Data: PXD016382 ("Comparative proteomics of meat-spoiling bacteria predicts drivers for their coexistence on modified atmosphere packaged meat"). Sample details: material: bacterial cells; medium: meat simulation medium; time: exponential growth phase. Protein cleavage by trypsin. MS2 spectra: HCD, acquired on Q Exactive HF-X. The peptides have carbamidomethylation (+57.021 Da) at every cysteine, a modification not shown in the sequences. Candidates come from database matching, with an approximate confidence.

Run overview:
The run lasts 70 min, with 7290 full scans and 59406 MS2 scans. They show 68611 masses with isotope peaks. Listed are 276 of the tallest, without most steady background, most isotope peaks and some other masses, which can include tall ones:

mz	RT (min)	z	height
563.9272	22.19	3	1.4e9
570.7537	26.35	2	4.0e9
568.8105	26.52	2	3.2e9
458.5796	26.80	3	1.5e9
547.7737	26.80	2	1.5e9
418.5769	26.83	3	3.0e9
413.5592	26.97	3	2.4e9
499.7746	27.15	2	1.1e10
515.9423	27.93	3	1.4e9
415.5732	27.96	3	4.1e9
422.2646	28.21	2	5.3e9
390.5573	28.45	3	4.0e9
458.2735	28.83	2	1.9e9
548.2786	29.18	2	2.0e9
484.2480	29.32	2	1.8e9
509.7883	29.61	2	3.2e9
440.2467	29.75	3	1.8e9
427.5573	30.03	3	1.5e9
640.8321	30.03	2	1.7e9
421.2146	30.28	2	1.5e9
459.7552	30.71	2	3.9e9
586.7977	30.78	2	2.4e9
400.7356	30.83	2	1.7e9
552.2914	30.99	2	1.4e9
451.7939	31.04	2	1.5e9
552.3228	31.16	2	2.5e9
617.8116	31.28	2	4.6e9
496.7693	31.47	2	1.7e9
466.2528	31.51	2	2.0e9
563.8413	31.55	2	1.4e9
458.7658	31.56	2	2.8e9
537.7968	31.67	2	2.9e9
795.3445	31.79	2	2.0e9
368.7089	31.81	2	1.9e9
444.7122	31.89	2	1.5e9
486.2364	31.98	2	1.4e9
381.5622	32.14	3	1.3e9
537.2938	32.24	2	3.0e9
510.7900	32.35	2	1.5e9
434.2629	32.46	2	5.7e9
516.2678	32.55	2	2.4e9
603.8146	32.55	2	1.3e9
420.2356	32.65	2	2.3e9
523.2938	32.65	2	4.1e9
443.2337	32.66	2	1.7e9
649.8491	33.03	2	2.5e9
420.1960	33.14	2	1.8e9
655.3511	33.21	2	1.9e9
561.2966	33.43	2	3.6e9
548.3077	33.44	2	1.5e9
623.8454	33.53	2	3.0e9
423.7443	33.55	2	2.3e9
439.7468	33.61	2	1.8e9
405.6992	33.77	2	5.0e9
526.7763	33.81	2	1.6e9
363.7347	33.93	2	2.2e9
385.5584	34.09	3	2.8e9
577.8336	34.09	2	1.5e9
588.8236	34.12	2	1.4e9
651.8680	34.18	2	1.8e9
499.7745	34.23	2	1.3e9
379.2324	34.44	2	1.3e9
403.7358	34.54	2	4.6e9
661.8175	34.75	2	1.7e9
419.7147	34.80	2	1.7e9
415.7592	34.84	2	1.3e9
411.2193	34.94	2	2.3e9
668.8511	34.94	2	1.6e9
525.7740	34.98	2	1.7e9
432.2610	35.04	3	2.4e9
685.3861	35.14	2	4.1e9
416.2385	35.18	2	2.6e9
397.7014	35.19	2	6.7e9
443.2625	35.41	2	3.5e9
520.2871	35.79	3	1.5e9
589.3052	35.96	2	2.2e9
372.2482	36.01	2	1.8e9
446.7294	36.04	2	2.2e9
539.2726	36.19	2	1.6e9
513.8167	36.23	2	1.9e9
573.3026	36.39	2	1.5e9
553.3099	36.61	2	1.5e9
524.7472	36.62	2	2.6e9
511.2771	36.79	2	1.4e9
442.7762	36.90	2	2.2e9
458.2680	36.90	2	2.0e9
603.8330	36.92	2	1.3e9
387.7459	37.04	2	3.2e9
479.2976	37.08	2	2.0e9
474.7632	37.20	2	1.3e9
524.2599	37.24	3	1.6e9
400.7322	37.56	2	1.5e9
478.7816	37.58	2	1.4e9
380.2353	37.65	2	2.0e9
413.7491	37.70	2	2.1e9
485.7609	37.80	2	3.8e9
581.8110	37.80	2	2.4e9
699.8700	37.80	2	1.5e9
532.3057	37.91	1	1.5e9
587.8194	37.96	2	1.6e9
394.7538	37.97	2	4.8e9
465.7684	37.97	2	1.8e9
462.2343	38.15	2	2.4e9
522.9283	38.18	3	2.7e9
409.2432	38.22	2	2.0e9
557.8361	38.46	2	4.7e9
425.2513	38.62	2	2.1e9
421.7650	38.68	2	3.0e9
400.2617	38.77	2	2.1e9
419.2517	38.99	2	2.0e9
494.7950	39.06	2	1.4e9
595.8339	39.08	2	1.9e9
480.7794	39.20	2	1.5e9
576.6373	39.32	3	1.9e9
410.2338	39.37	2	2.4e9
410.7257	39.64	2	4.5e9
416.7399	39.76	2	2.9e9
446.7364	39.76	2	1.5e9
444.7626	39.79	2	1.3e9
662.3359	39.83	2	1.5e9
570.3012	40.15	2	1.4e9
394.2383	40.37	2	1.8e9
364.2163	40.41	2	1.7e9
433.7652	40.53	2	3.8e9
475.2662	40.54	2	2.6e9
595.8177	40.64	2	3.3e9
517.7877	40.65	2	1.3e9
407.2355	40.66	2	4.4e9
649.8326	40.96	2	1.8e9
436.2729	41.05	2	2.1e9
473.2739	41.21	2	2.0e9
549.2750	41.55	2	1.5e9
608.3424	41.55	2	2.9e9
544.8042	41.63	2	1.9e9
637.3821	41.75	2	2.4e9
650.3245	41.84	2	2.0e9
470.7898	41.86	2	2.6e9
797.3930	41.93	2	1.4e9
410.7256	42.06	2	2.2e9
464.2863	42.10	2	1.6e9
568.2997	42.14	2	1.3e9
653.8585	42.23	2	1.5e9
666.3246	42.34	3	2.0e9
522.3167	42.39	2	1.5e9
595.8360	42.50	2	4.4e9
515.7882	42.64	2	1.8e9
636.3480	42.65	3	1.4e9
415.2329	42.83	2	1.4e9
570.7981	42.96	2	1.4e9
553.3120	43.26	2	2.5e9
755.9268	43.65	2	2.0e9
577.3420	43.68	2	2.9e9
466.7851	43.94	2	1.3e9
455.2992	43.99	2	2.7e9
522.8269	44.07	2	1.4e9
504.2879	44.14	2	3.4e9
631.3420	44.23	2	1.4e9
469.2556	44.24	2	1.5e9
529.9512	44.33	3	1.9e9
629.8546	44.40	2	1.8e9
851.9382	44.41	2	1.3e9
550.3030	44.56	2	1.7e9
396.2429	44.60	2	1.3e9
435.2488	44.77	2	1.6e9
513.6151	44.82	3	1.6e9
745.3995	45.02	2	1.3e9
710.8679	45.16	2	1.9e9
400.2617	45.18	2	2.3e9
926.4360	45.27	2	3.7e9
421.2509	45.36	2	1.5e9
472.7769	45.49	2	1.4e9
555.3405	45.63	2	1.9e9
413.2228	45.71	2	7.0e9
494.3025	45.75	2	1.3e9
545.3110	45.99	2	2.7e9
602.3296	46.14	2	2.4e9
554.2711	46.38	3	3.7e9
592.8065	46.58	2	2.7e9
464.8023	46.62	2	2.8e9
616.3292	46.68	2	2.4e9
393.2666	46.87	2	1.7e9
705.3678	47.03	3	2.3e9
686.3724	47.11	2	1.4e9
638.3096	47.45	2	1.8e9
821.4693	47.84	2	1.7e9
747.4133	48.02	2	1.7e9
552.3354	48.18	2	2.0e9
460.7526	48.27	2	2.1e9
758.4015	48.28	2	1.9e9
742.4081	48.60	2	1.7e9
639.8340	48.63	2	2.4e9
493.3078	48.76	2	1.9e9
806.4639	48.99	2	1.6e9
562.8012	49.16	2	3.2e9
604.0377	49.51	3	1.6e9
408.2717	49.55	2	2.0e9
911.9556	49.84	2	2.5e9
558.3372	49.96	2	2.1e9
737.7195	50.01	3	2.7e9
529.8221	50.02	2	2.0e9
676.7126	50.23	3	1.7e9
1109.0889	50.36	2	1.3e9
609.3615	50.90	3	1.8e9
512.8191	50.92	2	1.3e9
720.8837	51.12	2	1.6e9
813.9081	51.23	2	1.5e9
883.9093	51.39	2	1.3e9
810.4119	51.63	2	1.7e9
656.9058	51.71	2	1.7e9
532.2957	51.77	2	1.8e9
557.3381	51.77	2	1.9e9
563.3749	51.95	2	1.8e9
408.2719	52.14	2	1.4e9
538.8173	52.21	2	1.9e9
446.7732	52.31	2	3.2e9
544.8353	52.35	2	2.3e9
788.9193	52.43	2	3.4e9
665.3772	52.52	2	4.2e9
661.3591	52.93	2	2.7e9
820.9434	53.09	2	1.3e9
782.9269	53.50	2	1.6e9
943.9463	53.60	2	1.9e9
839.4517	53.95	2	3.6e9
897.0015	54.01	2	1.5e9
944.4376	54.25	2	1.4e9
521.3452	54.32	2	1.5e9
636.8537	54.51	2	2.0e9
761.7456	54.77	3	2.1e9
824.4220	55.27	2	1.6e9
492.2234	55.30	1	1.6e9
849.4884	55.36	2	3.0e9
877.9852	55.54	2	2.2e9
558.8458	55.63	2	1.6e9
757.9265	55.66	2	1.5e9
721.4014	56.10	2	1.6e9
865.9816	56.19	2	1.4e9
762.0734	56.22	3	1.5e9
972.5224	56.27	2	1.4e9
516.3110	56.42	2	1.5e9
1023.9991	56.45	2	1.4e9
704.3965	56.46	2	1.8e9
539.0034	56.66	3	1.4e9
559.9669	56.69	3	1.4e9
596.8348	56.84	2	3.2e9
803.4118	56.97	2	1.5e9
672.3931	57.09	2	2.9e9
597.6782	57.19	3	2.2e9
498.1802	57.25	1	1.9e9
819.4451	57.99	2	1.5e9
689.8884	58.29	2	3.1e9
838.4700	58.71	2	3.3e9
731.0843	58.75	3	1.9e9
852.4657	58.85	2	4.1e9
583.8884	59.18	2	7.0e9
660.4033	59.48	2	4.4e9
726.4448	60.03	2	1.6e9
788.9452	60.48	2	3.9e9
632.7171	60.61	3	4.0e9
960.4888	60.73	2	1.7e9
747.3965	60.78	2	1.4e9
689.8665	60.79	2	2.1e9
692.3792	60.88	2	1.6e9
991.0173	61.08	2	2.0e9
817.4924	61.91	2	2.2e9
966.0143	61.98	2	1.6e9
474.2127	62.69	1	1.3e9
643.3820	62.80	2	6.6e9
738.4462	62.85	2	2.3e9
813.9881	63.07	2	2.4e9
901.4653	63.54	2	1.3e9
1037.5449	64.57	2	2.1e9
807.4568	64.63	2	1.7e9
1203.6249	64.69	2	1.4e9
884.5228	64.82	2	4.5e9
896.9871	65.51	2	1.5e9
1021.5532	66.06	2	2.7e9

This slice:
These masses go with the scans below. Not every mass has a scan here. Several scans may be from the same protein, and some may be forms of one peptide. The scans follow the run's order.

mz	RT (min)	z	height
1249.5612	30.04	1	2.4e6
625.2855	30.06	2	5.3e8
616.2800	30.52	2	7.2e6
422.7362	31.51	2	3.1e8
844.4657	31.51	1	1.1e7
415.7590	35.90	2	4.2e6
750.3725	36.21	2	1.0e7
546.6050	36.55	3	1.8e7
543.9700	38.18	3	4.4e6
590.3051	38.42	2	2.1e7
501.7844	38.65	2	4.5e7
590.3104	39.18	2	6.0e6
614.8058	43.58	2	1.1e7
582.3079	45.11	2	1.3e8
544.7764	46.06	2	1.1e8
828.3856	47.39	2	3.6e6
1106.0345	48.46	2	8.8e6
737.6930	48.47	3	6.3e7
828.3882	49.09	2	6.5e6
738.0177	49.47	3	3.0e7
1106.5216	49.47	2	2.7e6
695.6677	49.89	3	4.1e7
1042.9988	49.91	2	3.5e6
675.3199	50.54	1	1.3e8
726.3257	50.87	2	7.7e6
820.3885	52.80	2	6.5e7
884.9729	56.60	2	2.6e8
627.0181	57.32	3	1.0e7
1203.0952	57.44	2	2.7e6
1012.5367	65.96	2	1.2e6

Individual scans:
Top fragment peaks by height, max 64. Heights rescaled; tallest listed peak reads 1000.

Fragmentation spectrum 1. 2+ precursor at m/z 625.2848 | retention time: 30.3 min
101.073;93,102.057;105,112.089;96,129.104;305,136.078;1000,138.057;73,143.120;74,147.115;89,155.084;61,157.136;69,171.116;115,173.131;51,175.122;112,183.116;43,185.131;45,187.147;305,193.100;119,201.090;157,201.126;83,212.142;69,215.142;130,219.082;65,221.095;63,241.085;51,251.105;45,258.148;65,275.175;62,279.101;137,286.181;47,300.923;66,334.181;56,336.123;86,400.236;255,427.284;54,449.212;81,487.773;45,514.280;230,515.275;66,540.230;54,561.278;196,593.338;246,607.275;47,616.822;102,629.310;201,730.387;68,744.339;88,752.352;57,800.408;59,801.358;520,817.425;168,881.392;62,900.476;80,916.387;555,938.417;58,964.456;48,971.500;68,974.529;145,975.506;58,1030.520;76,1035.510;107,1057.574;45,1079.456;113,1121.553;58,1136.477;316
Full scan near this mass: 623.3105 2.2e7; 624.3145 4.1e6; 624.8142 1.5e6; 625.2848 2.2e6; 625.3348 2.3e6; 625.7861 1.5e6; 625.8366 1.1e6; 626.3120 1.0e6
Rank 1: LGYDGDDNPQR, secure
Source protein: Component of an iron-sulfur oxidase (lutB, A0A1D2KNF7)
Identified fragments: 101.07 imm(Q) | 112.09 imm(R-NH3) | 136.08 imm(Y) | 143.12 a2 | 171.12 b2 | 175.12 y1 | 193.10 internal-GY-CO | 221.10 internal-GY | 251.11 internal-YD-CO | 279.10 internal-YD | 334.18 b3 | 336.12 internal-GYD | 400.24 y3 | 449.21 b4 | 514.28 y4 | 540.23 y9^2 | 629.31 y5 | 744.34 y6 | 801.36 y7 | 916.39 y8 | 1079.46 y9 | 1136.48 y10

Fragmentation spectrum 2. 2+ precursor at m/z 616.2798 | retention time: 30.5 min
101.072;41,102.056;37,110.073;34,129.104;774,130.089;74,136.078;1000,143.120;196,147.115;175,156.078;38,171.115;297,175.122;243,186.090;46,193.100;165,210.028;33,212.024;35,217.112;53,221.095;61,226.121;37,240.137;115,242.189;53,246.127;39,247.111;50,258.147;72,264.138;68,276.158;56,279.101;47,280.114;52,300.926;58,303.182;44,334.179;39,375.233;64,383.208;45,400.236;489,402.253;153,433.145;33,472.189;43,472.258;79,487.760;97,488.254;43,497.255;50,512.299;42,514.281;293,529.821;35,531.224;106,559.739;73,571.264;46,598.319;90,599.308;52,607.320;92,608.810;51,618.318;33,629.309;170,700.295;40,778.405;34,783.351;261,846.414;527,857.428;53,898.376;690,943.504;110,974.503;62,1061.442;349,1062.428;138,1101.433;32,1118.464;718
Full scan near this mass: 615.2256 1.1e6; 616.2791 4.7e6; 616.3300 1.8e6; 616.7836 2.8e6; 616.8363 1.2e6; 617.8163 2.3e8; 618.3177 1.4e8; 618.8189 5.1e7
Relative to scan 1, the neutral mass is about 18.01 Da lighter. Recurring here: scan 1's b2, b3, y1, y3, y4 and y5. Shifted by that mass, divided by the ion's charge: that scan's y7 to 783.35, y8 to 898.38, y9 to 1061.44, y9^2 to 531.22, y10 to 1118.46.
Rank 1: LGYDGD(-18.01)DNPQR, probable
Source protein: Component of an iron-sulfur oxidase (lutB, A0A1D2KNF7)
Identified fragments: 101.07 imm(Q) | 136.08 imm(Y) | 143.12 a2 | 171.12 b2 | 175.12 y1 | 193.10 internal-GY-CO | 221.10 internal-GY | 226.12 internal-PQ | 279.10 internal-YD | 303.18 y2 | 334.18 b3 | 383.21 y3-NH3 | 400.24 y3 | 497.26 y4-NH3 | 514.28 y4 | 531.22 y9^2 | 559.74 y10^2 | 629.31 y5 | 783.35 y7 | 898.38 y8 | 1061.44 y9 | 1101.43 y10-NH3 | 1118.46 y10

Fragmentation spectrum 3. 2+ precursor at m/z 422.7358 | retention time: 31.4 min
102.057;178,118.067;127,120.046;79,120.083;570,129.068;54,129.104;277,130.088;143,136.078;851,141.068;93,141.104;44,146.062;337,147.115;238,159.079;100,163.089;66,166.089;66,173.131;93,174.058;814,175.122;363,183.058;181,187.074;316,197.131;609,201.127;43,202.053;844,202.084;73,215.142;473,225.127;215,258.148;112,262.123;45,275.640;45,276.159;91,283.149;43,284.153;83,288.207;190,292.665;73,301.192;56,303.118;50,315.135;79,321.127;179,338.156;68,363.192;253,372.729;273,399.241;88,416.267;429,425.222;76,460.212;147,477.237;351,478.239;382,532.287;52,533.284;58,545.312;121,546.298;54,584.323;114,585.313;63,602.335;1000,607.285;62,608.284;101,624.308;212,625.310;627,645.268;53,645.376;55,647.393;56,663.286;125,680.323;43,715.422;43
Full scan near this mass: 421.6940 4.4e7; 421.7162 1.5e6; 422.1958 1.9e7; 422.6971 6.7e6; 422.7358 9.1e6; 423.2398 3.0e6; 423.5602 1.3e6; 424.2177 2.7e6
Rank 1: ELGEQIR, secure
Source protein: Component of an iron-sulfur oxidase (lutB, A0A1D2KNF7)
Identified fragments: 102.06 a1 | 175.12 y1 | 215.14 a2 | 225.13 b2-H2O | 288.21 y2 | 292.67 y5-H2O^2 | 315.14 internal-GEQ | 399.24 y3-NH3 | 416.27 y3 | 545.31 y4 | 584.32 y5-H2O | 585.31 y5-NH3 | 602.34 y5 | 715.42 y6

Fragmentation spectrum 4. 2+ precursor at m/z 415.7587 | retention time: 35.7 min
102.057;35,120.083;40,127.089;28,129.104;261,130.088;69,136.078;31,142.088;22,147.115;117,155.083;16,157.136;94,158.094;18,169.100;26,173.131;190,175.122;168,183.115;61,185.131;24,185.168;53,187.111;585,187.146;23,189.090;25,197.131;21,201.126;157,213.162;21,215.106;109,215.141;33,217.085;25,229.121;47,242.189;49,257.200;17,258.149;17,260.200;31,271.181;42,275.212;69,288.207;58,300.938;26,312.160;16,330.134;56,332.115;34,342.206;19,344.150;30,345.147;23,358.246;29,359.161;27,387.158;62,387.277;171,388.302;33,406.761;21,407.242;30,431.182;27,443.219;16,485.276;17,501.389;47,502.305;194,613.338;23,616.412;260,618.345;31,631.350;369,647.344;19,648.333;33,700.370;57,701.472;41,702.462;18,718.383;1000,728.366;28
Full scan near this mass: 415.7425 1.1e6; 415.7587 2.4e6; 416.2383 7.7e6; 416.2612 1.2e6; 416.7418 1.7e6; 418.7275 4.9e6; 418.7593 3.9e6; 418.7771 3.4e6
Rank 1: DVDLLKK, probable
Source protein: Small ribosomal subunit protein bS18 (rpsR, A0A1D2JZ32)
Identified fragments: 129.10 y1-H2O | 130.09 y1-NH3 | 147.12 y1 | 187.11 a2 | 215.11 b2 | 257.20 y2-H2O | 275.21 y2 | 330.13 b3 | 342.21 internal-DLL | 358.25 y6^2 | 388.30 y3 | 407.24 prec-NH3^2 | 443.22 b4 | 616.41 y5

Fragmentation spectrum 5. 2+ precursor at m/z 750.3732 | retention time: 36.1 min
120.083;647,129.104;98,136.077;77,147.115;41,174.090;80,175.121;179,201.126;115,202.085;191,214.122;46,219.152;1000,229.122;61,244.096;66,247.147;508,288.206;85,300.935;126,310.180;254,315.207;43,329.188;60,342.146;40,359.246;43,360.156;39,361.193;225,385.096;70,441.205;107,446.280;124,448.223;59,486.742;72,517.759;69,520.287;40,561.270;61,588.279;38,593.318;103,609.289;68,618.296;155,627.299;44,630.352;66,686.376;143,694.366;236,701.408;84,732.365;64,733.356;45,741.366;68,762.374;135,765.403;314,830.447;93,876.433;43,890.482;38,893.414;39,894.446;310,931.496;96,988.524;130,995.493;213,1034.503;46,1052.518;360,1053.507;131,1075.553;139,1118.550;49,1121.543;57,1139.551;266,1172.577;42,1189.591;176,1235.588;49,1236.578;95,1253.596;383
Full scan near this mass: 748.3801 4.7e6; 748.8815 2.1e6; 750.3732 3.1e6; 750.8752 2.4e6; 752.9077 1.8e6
Rank 1: FVNSGTEATM(+15.99)SALR, secure
Source protein: Glutamate-1-semialdehyde 2,1-aminomutase (hemL, A0A1D2KDS5)
Identified fragments: 120.08 imm(F) | 174.09 internal-NS-CO | 175.12 y1 | 202.09 internal-NS | 214.12 internal-VN | 219.15 a2 | 247.15 b2 | 288.21 y2 | 359.25 y3 | 360.16 internal-NSGT | 361.19 b3 | 446.28 y4 | 448.22 b4 | 517.76 y10-H2O^2 | 561.27 y11-H2O^2 | 588.28 b6-H2O | 593.32 y5 | 618.30 y12-H2O^2 | 627.30 y12^2 | 694.37 y6 | 701.41 y7-CH4SO | 741.37 prec-H2O^2 | 765.40 y7 | 830.45 y8-CH4SO | 876.43 y8-H2O | 894.45 y8 | 931.50 y9-CH4SO | 988.52 y10-CH4SO | 995.49 y9 | 1034.50 y10-H2O | 1052.52 y10 | 1075.55 y11-CH4SO | 1121.54 y11-H2O | 1139.55 y11 | 1189.59 y12-CH4SO | 1235.59 y12-H2O | 1236.58 y12-NH3 | 1253.60 y12

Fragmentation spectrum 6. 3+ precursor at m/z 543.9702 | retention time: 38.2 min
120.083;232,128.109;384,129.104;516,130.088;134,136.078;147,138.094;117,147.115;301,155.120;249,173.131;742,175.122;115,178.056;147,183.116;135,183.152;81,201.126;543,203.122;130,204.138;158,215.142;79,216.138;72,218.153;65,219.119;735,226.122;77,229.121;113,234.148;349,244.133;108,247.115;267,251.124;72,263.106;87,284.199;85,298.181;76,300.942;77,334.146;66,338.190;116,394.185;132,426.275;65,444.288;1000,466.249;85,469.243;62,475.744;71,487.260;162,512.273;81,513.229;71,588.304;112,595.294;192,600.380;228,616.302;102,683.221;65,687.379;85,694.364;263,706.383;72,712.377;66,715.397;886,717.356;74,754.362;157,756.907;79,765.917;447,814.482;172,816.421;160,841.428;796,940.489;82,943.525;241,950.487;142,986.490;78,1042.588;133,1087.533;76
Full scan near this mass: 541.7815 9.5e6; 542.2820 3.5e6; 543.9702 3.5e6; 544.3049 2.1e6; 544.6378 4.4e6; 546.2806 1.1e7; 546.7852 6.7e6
Rank 1: no confident match

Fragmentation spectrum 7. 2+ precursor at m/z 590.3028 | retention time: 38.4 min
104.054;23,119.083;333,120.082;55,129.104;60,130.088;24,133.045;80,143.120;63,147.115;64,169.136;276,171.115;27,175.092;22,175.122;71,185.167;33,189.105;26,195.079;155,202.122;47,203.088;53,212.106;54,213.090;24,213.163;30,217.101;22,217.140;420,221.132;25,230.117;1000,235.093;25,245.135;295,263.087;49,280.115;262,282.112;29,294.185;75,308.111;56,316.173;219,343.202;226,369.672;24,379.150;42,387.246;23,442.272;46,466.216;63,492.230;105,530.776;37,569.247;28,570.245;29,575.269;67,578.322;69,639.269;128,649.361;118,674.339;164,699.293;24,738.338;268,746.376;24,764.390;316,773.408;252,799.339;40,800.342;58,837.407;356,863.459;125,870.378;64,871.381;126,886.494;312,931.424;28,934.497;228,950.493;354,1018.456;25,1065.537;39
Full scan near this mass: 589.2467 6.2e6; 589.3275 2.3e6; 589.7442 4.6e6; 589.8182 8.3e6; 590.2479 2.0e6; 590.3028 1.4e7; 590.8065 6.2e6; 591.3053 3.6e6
Rank 1: TQIVVM(+15.99)GMER, secure
Source protein: Component of an iron-sulfur oxidase (lutB, A0A1D2KNF7)
Identified fragments: 104.05 imm(M) | 175.12 y1 | 202.12 a2 | 212.11 b2-H2O | 213.09 b2-NH3 | 230.12 b2 | 343.20 b3 | 369.67 y6^2 | 442.27 b4 | 492.23 y4 | 530.78 y9-H2O^2 | 575.27 y5-CH4SO | 639.27 y5 | 674.34 y6-CH4SO | 738.34 y6 | 773.41 y7-CH4SO | 837.41 y7 | 886.49 y8-CH4SO | 950.49 y8
Probably co-isolated: CFATECDFK (2+, m/z 589.25): 147.12 y1 | 294.19 y2 | 308.11 b2 | 379.15 b3 | 569.25 y4 | 799.34 y6 | 870.38 y7

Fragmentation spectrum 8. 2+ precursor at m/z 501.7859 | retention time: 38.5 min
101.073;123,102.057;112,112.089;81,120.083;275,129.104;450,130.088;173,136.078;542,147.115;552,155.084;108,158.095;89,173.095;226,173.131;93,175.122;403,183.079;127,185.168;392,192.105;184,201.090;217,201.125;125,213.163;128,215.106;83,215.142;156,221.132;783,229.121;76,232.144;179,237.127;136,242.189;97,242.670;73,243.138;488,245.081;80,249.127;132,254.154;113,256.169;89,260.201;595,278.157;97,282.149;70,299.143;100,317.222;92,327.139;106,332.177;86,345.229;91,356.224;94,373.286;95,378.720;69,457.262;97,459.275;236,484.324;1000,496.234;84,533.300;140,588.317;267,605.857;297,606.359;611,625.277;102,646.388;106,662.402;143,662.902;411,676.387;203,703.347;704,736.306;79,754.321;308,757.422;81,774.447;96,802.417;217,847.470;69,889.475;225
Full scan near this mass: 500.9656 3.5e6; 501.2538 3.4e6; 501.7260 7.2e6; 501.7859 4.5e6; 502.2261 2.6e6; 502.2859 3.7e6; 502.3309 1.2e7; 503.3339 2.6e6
Rank 1: IDQLTDGIK, secure
Source protein: Glutamate-1-semialdehyde 2,1-aminomutase (hemL, A0A1D2KDS5)
Identified fragments: 101.07 imm(Q) | 129.10 y1-H2O | 130.09 y1-NH3 | 147.12 y1 | 201.13 a2 | 229.12 b2 | 242.19 y2-H2O | 260.20 y2 | 317.22 y3 | 378.72 y7-H2O^2 | 533.30 y5 | 646.39 y6 | 757.42 y7-NH3 | 774.45 y7 | 889.48 y8

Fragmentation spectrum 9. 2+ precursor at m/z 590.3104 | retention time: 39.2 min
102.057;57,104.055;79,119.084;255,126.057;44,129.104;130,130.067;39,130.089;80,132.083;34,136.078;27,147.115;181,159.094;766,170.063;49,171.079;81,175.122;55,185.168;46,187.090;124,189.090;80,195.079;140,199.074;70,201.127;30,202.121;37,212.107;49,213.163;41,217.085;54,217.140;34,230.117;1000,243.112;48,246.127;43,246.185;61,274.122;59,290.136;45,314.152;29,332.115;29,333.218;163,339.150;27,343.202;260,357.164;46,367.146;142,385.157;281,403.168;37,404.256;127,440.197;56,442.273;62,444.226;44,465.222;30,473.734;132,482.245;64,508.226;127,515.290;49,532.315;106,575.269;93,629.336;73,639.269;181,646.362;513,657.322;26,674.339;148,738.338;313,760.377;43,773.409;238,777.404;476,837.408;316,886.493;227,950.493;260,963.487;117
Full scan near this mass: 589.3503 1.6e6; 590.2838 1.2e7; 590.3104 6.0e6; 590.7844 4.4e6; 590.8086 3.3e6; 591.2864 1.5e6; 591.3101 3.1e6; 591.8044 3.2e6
Same precursor as scan 7. A modification may sit on another residue here, which would move the fragments between the two sites. Shared peaks include that scan's b2, b3, b4, y1, y5, y6, y7 and y8.
Rank 1: TQIVVMGM(+15.99)ER, probable
Source protein: Component of an iron-sulfur oxidase (lutB, A0A1D2KNF7)
Identified fragments: 102.06 imm(E) | 104.06 imm(M) | 175.12 y1 | 202.12 a2 | 212.11 b2-H2O | 230.12 b2 | 343.20 b3 | 442.27 b4 | 444.23 y4-CH4SO | 508.23 y4 | 575.27 y5-CH4SO | 639.27 y5 | 674.34 y6-CH4SO | 738.34 y6 | 773.41 y7-CH4SO | 837.41 y7 | 886.49 y8-CH4SO | 950.49 y8
Probably co-isolated: ESWMNQASVK (2+, m/z 590.29): 147.12 y1 | 217.09 b2 | 246.19 y2 | 333.22 y3 | 403.17 b3 | 404.26 y4 | 532.32 y5 | 646.36 y6 | 777.40 y7 | 963.49 y8

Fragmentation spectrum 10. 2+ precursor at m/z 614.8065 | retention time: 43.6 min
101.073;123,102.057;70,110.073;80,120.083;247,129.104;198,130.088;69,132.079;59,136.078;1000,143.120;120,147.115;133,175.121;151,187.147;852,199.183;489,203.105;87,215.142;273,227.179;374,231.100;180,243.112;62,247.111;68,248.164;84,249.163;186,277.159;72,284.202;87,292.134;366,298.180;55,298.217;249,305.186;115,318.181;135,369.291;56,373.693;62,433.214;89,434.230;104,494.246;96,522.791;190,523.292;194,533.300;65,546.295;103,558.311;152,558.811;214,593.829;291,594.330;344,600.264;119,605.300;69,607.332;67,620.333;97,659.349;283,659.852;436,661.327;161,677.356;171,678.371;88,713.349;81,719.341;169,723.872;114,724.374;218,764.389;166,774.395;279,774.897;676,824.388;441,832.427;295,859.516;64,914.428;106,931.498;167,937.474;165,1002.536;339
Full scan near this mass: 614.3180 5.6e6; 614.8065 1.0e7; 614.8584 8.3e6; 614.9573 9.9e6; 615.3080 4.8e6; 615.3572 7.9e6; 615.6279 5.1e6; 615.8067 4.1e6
Rank 1: GAYLYDIDGNK, secure
Source protein: Glutamate-1-semialdehyde 2,1-aminomutase (hemL, A0A1D2KDS5)
Identified fragments: 101.07 a2 | 129.10 y1-H2O | 130.09 y1-NH3 | 136.08 imm(Y) | 147.12 y1 | 292.13 b3 | 318.18 y3 | 433.21 y4 | 546.30 y5 | 661.33 y6 | 824.39 y7 | 937.47 y8

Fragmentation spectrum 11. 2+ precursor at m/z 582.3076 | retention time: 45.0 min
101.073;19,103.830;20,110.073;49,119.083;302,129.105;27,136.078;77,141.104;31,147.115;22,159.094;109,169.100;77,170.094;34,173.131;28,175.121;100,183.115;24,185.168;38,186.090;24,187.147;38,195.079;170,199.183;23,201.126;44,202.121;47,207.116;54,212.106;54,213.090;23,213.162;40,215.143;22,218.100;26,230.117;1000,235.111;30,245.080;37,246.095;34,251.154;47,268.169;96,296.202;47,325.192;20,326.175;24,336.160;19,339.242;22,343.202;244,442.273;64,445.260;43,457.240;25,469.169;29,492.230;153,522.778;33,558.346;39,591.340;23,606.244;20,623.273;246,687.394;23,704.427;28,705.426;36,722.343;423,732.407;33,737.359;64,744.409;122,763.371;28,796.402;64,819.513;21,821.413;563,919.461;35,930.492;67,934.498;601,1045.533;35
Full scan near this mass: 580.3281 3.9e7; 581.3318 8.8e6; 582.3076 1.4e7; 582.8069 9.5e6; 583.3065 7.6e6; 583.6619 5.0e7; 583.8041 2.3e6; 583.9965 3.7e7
Relative to scan 7, this peptide measures about 15.99 Da lighter. Recurring here: scan 7's b2, b3, b4, y1 and y4. Moved by the same mass: that scan's y5 to 623.27, y6 to 722.34, y7 to 821.41, y8 to 934.50.
Rank 1: TQIVVMGMER, secure
Source protein: Component of an iron-sulfur oxidase (lutB, A0A1D2KNF7)
Identified fragments: 101.07 imm(Q) | 175.12 y1 | 185.17 internal-IV-CO | 202.12 a2 | 212.11 b2-H2O | 213.09 b2-NH3 | 213.16 internal-IV | 230.12 b2 | 325.19 b3-H2O | 326.18 b3-NH3 | 343.20 b3 | 442.27 b4 | 492.23 y4 | 522.78 y9-H2O^2 | 606.24 y5-NH3 | 623.27 y5 | 722.34 y6 | 821.41 y7 | 934.50 y8 | 1045.53 y9-NH3
Probably co-isolated: YAWGEIAAQR (2+, m/z 582.80): 235.11 b2 | 445.26 y4 | 558.35 y5 | 744.41 y7 | 930.49 y8

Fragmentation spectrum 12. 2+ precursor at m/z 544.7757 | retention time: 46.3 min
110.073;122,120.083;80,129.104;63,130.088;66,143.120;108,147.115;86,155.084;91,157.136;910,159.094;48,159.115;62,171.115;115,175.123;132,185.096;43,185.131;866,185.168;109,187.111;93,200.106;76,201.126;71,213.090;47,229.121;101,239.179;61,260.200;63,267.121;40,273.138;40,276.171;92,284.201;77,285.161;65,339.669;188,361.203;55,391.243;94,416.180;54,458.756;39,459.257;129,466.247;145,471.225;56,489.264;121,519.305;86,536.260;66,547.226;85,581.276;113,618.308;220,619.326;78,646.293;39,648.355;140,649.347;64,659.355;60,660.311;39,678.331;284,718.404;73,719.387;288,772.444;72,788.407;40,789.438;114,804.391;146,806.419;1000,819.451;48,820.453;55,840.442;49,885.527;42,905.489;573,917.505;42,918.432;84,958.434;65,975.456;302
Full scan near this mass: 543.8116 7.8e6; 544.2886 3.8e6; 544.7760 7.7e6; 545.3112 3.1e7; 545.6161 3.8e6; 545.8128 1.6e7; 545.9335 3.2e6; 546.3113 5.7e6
Rank 1: IGNWEQWR, secure
Source protein: Component of an iron-sulfur oxidase (lutB, A0A1D2KNF7)
Identified fragments: 143.12 a2 | 159.09 imm(W) | 171.12 b2 | 175.12 y1 | 285.16 b3 | 361.20 y2 | 489.26 y3 | 536.26 prec-NH3^2 | 618.31 y4 | 804.39 y5 | 918.43 y6 | 958.43 y7-NH3 | 975.46 y7
Probably co-isolated: ALVSAEQMLK (2+, m/z 545.31): 147.12 y1 | 185.13 b2 | 260.20 y2 | 284.20 b3 | 391.24 y3 | 519.31 y4 | 719.39 y6 | 806.42 y7 | 905.49 y8

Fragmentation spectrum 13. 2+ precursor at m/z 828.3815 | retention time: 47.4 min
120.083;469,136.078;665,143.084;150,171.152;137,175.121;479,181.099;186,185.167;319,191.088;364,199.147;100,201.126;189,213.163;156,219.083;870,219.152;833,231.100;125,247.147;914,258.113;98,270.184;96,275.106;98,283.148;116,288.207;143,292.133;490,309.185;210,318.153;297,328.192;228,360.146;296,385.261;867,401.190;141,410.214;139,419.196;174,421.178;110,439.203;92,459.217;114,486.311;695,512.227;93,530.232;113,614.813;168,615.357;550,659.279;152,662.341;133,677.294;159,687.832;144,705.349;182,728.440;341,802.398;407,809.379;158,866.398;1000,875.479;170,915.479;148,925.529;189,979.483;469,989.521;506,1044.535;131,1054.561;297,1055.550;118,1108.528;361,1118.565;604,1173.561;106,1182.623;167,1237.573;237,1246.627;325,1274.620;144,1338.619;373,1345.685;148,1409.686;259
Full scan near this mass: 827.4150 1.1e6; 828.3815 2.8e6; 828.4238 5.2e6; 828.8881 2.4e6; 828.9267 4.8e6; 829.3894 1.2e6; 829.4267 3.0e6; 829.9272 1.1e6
Rank 1: SMVTEEIGM(+15.99)NEMIR, probable; SMVTEEIGMNEM(+15.99)IR, outside chance
The peaks do not settle the modification site.
Source protein: Component of an iron-sulfur oxidase (lutB, A0A1D2KNF7)
Identified fragments (first sequence): 175.12 y1 | 191.09 a2 | 219.08 b2 | 288.21 y2 | 318.15 b3 | 360.15 internal-TEE | 401.19 b4-H2O | 459.22 internal-VTEE | 530.23 b5-H2O | 659.28 b6-H2O | 662.34 y5 | 677.29 b6 | 802.40 y7-CH4SO | 809.38 y6 | 866.40 y7 | 915.48 y8-CH4SO | 979.48 y8 | 1044.54 y9-CH4SO | 1108.53 y9 | 1237.57 y10 | 1274.62 y11-CH4SO | 1338.62 y11
Probably co-isolated: VFYQENM(+15.99)IETPLR (2+, m/z 828.42): 247.15 b2 | 385.26 y3 | 410.21 b3 | 486.31 y4 | 615.36 y5 | 728.44 y6 | 875.48 y7 | 989.52 y8 | 1118.57 y9 | 1246.63 y10 | 1409.69 y11

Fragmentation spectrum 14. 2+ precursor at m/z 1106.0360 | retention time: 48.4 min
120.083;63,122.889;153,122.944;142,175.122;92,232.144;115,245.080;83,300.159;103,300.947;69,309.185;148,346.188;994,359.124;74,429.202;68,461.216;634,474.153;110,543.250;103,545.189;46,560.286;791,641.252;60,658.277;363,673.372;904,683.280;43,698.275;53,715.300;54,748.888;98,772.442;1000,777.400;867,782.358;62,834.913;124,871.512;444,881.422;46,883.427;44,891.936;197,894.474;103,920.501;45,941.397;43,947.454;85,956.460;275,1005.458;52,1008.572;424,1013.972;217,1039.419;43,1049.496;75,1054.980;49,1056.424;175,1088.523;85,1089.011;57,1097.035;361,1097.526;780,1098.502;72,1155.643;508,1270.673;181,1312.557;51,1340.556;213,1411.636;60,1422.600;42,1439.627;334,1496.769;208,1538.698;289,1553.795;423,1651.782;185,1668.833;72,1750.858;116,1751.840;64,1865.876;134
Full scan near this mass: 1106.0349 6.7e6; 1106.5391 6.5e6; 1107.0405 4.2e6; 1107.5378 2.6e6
Rank 1: LADENDGPEDFHVVIVDNGR, secure
Source protein: Component of an iron-sulfur oxidase (lutB, A0A1D2KNF7)
Identified fragments: 120.08 imm(F) | 175.12 y1 | 232.14 y2 | 245.08 internal-DE | 300.16 b3 | 346.19 y3 | 359.12 internal-DEN | 429.20 b4 | 461.22 y4 | 474.15 internal-DEND | 543.25 b5 | 560.29 y5 | 641.25 b6-NH3 | 658.28 b6 | 673.37 y6 | 698.28 b7-NH3 | 715.30 b7 | 748.89 y13^2 | 772.44 y7 | 777.40 y14^2 | 834.91 y15^2 | 871.51 y8 | 883.43 y16-NH3^2 | 891.94 y16^2 | 941.40 b9 | 947.45 y17-H2O^2 | 956.46 y17^2 | 1005.46 y18-NH3^2 | 1008.57 y9 | 1013.97 y18^2 | 1049.50 y19^2 | 1056.42 b10 | 1097.04 prec-H2O^2 | 1097.53 prec-NH3^2 | 1155.64 y10 | 1270.67 y11 | 1312.56 a12 | 1340.56 b12 | 1411.64 a13 | 1422.60 b13-NH3 | 1439.63 b13 | 1496.77 y13 | 1538.70 b14 | 1553.80 y14 | 1651.78 b15 | 1668.83 y15 | 1750.86 b16 | 1865.88 b17

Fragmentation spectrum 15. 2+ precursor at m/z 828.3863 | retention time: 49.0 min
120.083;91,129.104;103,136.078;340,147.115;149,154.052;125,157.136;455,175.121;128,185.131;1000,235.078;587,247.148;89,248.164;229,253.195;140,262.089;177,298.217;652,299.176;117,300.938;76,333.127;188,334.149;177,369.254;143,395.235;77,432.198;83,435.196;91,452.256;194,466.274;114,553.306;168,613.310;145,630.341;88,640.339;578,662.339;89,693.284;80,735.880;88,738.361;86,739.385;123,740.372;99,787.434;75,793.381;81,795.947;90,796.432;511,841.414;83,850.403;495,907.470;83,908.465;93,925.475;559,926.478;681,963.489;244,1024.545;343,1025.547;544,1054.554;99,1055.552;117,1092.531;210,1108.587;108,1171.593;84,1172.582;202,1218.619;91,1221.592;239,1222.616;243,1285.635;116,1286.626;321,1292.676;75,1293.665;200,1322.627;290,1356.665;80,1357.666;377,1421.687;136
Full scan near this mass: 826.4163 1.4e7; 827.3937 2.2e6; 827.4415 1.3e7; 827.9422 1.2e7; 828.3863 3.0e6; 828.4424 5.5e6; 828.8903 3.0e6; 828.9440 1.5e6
Rank 1: SM(+15.99)VTEEIGMNEMIR, secure
Source protein: Component of an iron-sulfur oxidase (lutB, A0A1D2KNF7)
Identified fragments: 175.12 y1 | 235.08 b2 | 334.15 b3 | 435.20 b4 | 662.34 y5 | 693.28 b6 | 793.38 y6 | 850.40 y7 | 963.49 y8 | 1092.53 y9 | 1322.63 y11 | 1421.69 y12
Probably co-isolated: ALIANM(+15.99)VEGVSTGFTK (2+, m/z 827.44): 147.12 y1 | 185.13 b2 | 248.16 y2 | 298.22 b3 | 369.25 b4 | 395.24 y3 | 452.26 y4 | 553.31 y5 | 630.34 b6 | 640.34 y6 | 796.43 y8 | 925.48 y9 | 1024.55 y10 | 1285.64 y12 | 1356.67 y13

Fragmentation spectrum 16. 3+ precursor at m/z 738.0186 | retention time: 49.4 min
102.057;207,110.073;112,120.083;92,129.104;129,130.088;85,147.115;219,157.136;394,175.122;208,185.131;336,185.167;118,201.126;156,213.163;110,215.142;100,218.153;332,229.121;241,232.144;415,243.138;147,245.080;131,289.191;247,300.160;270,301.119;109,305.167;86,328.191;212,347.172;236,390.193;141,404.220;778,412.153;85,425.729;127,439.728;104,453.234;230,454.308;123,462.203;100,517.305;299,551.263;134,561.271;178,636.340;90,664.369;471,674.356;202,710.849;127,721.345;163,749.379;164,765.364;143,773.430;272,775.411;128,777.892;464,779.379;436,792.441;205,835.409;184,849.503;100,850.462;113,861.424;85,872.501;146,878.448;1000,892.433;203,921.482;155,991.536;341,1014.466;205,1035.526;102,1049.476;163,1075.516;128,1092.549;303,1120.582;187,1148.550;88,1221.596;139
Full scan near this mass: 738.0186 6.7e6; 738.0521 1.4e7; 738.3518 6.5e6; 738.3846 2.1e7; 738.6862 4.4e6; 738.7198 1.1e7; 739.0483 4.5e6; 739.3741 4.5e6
Relative to scan 14, the neutral mass is about 0.98 Da heavier. Recurring here: that scan's b3, y1 and y2. Shifted by that mass: that scan's y3 to 347.17, y4 to 462.20, y5 to 561.27, y6 to 674.36, y7 to 773.43.
Rank 1: LADENDGPEDFHVVIVDN(+0.98)GR, secure
Source protein: Component of an iron-sulfur oxidase (lutB, A0A1D2KNF7)
Identified fragments: 102.06 imm(E) | 110.07 imm(H) | 120.08 imm(F) | 157.14 a2 | 175.12 y1 | 185.13 b2 | 232.14 y2 | 300.16 b3 | 328.19 internal-IVD | 347.17 y3 | 462.20 y4 | 561.27 y5 | 674.36 y6 | 749.38 y13^2 | 773.43 y7 | 777.89 y14^2 | 835.41 y15^2 | 872.50 y8 | 892.43 y16^2 | 1014.47 y18^2

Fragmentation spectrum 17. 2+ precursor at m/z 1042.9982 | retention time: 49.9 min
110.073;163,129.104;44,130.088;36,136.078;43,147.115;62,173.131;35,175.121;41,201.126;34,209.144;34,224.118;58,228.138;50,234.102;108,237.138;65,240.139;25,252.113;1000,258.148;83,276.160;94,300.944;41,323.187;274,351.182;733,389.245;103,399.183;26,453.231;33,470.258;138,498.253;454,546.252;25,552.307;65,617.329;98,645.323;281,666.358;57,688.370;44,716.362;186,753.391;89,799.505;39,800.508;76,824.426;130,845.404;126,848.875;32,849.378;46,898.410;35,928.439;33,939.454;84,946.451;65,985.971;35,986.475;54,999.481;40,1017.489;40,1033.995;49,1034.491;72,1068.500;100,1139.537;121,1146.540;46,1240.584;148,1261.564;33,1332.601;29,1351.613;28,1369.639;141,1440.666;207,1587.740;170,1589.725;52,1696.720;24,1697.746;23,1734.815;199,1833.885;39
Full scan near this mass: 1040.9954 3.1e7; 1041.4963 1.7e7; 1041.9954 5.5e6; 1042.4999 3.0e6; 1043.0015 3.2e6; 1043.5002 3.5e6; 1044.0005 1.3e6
Rank 1: GGHVFFAETAEDASNYIEK, secure
Source protein: Component of an iron-sulfur oxidase (lutB, A0A1D2KNF7)
Identified fragments: 110.07 imm(H) | 129.10 y1-H2O | 130.09 y1-NH3 | 136.08 imm(Y) | 147.12 y1 | 209.14 internal-HV-CO | 224.12 a3 | 234.10 b3-H2O | 237.14 internal-HV | 252.11 b3 | 258.15 y2-H2O | 276.16 y2 | 323.19 a4 | 351.18 b4 | 389.25 y3 | 470.26 a5 | 498.25 b5 | 552.31 y4 | 617.33 a6 | 645.32 b6 | 666.36 y5 | 688.37 a7 | 716.36 b7 | 753.39 y6 | 824.43 y7 | 845.40 b8 | 848.88 b16^2 | 849.38 b16^2+i | 928.44 b9-H2O | 939.45 y8 | 946.45 b9 | 985.97 y17^2 | 986.48 y17^2+i | 999.48 b10-H2O | 1017.49 b10 | 1034.00 prec-H2O^2 | 1034.49 prec-NH3^2 | 1068.50 y9 | 1139.54 y10 | 1146.54 b11 | 1240.58 y11 | 1261.56 b12 | 1332.60 b13 | 1351.61 y12-H2O | 1369.64 y12 | 1440.67 y13 | 1587.74 y14 | 1734.82 y15 | 1833.89 y16

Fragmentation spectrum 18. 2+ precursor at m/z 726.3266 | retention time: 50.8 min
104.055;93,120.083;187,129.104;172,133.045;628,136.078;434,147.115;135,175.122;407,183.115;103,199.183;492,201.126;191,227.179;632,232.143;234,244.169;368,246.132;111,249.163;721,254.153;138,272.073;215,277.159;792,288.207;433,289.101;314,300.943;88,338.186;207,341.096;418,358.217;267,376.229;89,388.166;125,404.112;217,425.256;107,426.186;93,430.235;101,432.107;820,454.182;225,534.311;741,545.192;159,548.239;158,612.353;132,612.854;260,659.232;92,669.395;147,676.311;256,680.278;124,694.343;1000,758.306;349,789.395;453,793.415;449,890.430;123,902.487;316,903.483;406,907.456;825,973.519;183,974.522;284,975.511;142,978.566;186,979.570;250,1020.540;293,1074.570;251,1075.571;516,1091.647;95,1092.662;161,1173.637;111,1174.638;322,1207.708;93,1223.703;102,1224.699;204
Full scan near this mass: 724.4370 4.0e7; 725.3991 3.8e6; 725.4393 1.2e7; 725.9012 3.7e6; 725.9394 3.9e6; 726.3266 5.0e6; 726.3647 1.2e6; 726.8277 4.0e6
Rank 1: unidentified

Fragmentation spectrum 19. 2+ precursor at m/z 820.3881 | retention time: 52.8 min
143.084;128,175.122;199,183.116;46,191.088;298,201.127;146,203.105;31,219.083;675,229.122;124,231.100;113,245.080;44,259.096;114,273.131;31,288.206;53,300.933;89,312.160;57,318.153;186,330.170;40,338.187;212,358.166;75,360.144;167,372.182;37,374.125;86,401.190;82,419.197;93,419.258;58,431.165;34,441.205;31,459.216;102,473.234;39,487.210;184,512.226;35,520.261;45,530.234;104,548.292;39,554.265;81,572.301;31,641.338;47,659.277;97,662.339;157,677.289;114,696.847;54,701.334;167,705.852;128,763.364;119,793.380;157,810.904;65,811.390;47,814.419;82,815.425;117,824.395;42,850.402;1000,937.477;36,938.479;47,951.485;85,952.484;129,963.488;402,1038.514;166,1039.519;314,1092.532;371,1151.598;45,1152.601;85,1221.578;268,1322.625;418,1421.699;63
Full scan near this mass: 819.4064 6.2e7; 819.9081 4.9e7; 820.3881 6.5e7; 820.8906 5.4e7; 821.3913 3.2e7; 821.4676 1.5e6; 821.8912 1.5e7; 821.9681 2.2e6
Compared with scan 13, the neutral mass is about 15.99 Da lighter. Recurring here: that scan's b2, b3, b6, y1, y2 and y5. Moved by the same mass: that scan's y6 to 793.38, y7 to 850.40, y8 to 963.49, y9 to 1092.53, y10 to 1221.58.
Rank 1: SMVTEEIGMNEMIR, secure
Source protein: Component of an iron-sulfur oxidase (lutB, A0A1D2KNF7)
Identified fragments: 175.12 y1 | 183.12 internal-VT-H2O | 191.09 a2 | 201.13 internal-VT | 203.11 internal-TE-CO | 219.08 b2 | 231.10 internal-TE | 259.10 internal-EE | 288.21 y2 | 312.16 internal-VTE-H2O | 318.15 b3 | 330.17 internal-VTE | 360.14 internal-TEE | 372.18 internal-EEI | 401.19 b4-H2O | 419.20 b4 | 459.22 internal-VTEE | 473.23 internal-TEEI | 530.23 b5-H2O | 548.29 y4 | 659.28 b6-H2O | 662.34 y5 | 677.29 b6 | 793.38 y6 | 811.39 prec-H2O^2 | 850.40 y7 | 963.49 y8 | 1092.53 y9 | 1221.58 y10 | 1322.63 y11 | 1421.70 y12
Probably co-isolated: IDEEISHIFSEYR (2+, m/z 819.41): 229.12 b2 | 338.19 y2 | 358.17 b3 | 487.21 b4 | 554.27 y4 | 701.33 y5 | 814.42 y6 | 824.40 b7 | 937.48 b8 | 951.49 y7 | 1038.51 y8 | 1151.60 y9

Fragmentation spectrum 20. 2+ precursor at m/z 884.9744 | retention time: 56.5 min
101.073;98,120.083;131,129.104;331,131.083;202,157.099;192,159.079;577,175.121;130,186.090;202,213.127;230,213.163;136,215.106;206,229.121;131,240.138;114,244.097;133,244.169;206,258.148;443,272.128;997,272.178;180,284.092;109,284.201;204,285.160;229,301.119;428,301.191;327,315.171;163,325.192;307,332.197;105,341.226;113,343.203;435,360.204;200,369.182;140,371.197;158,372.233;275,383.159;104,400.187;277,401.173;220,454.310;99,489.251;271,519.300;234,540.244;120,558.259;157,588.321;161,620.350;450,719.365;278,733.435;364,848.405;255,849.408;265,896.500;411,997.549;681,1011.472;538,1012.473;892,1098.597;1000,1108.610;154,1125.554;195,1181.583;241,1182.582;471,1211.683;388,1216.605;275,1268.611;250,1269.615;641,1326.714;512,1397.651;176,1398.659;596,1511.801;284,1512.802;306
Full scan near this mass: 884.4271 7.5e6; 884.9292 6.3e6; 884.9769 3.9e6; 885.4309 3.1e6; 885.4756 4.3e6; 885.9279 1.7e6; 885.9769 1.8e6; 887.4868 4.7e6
Rank 1: SAVGQDLTTYITFAGPK, secure
Source protein: Component of an iron-sulfur oxidase (lutB, A0A1D2KNF7)
Identified fragments: 101.07 imm(Q) | 120.08 imm(F) | 129.10 y1-H2O | 131.08 a2 | 159.08 b2 | 240.14 b3-H2O | 244.17 y2 | 258.15 b3 | 285.16 internal-VGQ | 301.12 internal-GQD | 301.19 y3 | 315.17 b4 | 372.23 y4 | 400.19 internal-VGQD | 519.30 y5 | 540.24 b6-H2O | 558.26 b6 | 620.35 y6 | 733.44 y7 | 896.50 y8 | 997.55 y9 | 1098.60 y10 | 1211.68 y11 | 1326.71 y12 | 1511.80 y14 | 1512.80 y14+i
Probably co-isolated: VDGVESGIYEMVENAR (2+, m/z 884.43): 175.12 y1 | 215.11 b2 | 272.13 b3 | 360.20 y3 | 371.20 b4 | 489.25 y4 | 588.32 y5 | 719.37 y6 | 848.41 y7 | 1011.47 y8 | 1181.58 y10 | 1268.61 y11 | 1397.65 y12

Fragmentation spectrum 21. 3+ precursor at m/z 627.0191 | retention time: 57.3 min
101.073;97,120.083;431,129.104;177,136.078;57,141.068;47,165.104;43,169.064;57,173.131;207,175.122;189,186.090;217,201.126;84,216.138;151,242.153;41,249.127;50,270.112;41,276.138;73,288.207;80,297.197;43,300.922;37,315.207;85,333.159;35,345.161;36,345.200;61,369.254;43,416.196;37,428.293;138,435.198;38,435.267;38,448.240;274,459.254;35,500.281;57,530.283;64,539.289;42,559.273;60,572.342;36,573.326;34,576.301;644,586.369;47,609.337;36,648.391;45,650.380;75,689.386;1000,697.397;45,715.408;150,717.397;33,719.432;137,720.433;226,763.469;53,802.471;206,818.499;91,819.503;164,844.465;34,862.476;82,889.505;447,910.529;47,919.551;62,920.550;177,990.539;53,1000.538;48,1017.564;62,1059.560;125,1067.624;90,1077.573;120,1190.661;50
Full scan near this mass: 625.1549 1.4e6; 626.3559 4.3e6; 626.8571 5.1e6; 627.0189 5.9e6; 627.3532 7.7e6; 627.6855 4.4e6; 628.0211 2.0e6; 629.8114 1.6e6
Rank 1: SKVLGTEFQSILQCIR, secure
Source protein: Component of an iron-sulfur oxidase (lutB, A0A1D2KNF7)
Identified fragments: 101.07 imm(Q) | 120.08 imm(F) | 173.13 internal-SI-CO | 175.12 y1 | 201.13 internal-SI | 216.14 b2 | 242.15 internal-LQ | 276.14 internal-FQ | 288.21 y2 | 297.20 b3-H2O | 315.21 b3 | 345.20 y5^2 | 428.29 b4 | 448.24 y3 | 500.28 y8-H2O^2 | 530.28 b10-H2O^2 | 539.29 b10^2 | 559.27 y4-NH3 | 576.30 y4 | 586.37 b6 | 689.39 y5 | 697.40 b7-H2O | 715.41 b7 | 802.47 y6 | 844.47 b8-H2O | 862.48 b8 | 889.51 y7 | 990.54 b9 | 1000.54 y8-NH3 | 1017.56 y8 | 1059.56 b10-H2O | 1077.57 b10 | 1190.66 b11
Probably co-isolated: ANFTVANVFLR (2+, m/z 626.36): 186.09 b2 | 333.16 b3 | 648.39 y5 | 719.43 y6 | 818.50 y7 | 919.55 y8

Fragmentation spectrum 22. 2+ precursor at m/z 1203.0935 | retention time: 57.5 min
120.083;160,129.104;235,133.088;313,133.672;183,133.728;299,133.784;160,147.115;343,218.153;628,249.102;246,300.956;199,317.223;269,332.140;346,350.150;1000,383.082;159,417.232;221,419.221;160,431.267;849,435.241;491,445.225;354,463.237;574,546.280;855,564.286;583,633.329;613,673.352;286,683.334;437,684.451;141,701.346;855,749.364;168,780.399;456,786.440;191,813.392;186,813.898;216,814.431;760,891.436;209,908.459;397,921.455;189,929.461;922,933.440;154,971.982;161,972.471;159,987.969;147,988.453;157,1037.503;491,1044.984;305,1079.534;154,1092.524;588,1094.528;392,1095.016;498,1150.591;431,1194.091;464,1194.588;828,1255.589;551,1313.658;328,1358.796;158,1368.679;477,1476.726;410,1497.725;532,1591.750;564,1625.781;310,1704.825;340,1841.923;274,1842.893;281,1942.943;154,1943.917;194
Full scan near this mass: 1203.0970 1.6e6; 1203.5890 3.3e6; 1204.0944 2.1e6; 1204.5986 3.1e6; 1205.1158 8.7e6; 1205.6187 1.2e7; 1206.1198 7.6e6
Rank 1: (-17.03)-QHTITHLDYYLEQFSDNVAK, secure
Source protein: Component of an iron-sulfur oxidase (lutB, A0A1D2KNF7)
Identified fragments: 120.08 imm(F) | 129.10 y1-H2O | 147.12 y1 | 218.15 y2 | 249.10 b2 | 317.22 y3 | 332.14 b3-H2O | 350.15 b3 | 431.27 y4 | 435.24 a4 | 445.23 b4-H2O | 463.24 b4 | 546.28 b5-H2O | 564.29 b5 | 633.33 y6 | 673.35 a6 | 683.33 b6-H2O | 701.35 b6 | 749.36 b12^2 | 780.40 y7 | 786.44 a7 | 813.39 b13^2 | 813.90 b13^2+i | 814.43 b7 | 891.44 y8-NH3 | 908.46 y8 | 921.46 y15^2 | 929.46 b8 | 971.98 y16^2 | 987.97 b16^2 | 1037.50 y9 | 1044.98 b17^2 | 1092.52 b9 | 1094.53 b18^2 | 1150.59 y10 | 1194.09 prec-H2O^2 | 1194.59 prec-NH3^2 | 1255.59 b10 | 1313.66 y11 | 1368.68 b11 | 1476.73 y12 | 1497.73 b12 | 1591.75 y13 | 1625.78 b13 | 1704.83 y14 | 1942.94 y16

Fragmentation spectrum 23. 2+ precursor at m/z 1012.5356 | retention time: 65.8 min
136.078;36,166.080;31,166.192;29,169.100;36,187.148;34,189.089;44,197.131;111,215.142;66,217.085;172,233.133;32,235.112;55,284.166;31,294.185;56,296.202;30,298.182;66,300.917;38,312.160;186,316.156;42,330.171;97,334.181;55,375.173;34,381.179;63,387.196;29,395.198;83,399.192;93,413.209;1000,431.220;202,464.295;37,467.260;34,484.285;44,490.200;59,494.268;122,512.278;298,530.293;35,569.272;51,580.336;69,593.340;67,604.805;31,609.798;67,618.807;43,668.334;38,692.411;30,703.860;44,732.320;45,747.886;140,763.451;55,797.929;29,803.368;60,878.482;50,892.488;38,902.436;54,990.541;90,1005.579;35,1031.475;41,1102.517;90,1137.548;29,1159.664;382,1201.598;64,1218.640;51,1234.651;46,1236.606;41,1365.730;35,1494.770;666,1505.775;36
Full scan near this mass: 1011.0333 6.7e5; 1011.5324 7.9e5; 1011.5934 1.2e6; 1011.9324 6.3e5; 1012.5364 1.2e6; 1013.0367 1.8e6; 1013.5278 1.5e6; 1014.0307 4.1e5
Rank 1: DTITVPYNDLEAVEAVFK, probable
Source protein: Glutamate-1-semialdehyde 2,1-aminomutase (hemL, A0A1D2KDS5)
Identified fragments: 136.08 imm(Y) | 187.15 internal-TI-CO | 189.09 a2 | 197.13 internal-VP | 215.14 internal-TI | 217.09 b2 | 294.19 y2 | 298.18 internal-TVP | 312.16 b3-H2O | 330.17 b3 | 375.17 internal-PYN | 413.21 b4-H2O | 431.22 b4 | 464.30 y4 | 490.20 internal-PYND | 512.28 b5-H2O | 530.29 b5 | 593.34 y5 | 692.41 y6 | 747.89 y13^2 | 763.45 y7 | 892.49 y8 | 1005.58 y9 | 1234.65 y11 | 1494.77 y13

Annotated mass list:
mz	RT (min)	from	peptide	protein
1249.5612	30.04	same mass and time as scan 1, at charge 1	LGYDGDDNPQR	lutB
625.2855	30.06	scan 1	LGYDGDDNPQR	lutB
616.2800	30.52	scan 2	LGYDGD(-18.01)DNPQR	lutB
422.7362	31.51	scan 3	ELGEQIR	lutB
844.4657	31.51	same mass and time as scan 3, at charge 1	ELGEQIR	lutB
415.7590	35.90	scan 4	DVDLLKK	rpsR
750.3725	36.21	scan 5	FVNSGTEATM(+15.99)SALR	hemL
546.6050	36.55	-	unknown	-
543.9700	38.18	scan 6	unknown	-
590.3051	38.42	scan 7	TQIVVM(+15.99)GMER	lutB
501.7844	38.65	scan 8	IDQLTDGIK	hemL
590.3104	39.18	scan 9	TQIVVMGM(+15.99)ER	lutB
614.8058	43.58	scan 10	GAYLYDIDGNK	hemL
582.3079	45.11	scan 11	TQIVVMGMER	lutB
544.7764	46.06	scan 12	IGNWEQWR	lutB
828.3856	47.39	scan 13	SMVTEEIGM(+15.99)NEMIR (site uncertain)	lutB
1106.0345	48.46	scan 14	LADENDGPEDFHVVIVDNGR	lutB
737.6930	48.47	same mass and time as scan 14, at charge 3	LADENDGPEDFHVVIVDNGR	lutB
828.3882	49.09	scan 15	SM(+15.99)VTEEIGMNEMIR	lutB
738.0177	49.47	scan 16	LADENDGPEDFHVVIVDN(+0.98)GR	lutB
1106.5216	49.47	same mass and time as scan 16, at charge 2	LADENDGPEDFHVVIVDN(+0.98)GR	lutB
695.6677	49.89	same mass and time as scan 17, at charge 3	GGHVFFAETAEDASNYIEK	lutB
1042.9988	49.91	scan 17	GGHVFFAETAEDASNYIEK	lutB
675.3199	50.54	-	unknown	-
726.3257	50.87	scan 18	unknown	-
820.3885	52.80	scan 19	SMVTEEIGMNEMIR	lutB
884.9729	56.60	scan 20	SAVGQDLTTYITFAGPK	lutB
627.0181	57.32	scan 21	SKVLGTEFQSILQCIR	lutB
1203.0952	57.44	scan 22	(-17.03)-QHTITHLDYYLEQFSDNVAK	lutB
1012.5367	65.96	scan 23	DTITVPYNDLEAVEAVFK	hemL

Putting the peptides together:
- Scans 1, 2, 3, 7, 9, 11, 12, 13, 14, 15, 16, 17, 19, 20, 21 and 22: 10 peptides of Component of an iron-sulfur oxidase (lutB, A0A1D2KNF7). These scans cover residues 45-79, 81-99, 114-127, 175-185, 236-245 and 263-315 of its 494 residues.
- Scans 5, 8, 10 and 23: 4 peptides of Glutamate-1-semialdehyde 2,1-aminomutase (hemL, A0A1D2KDS5). These scans cover residues 46-56, 116-129, 180-197 and 332-340 of its 437 residues.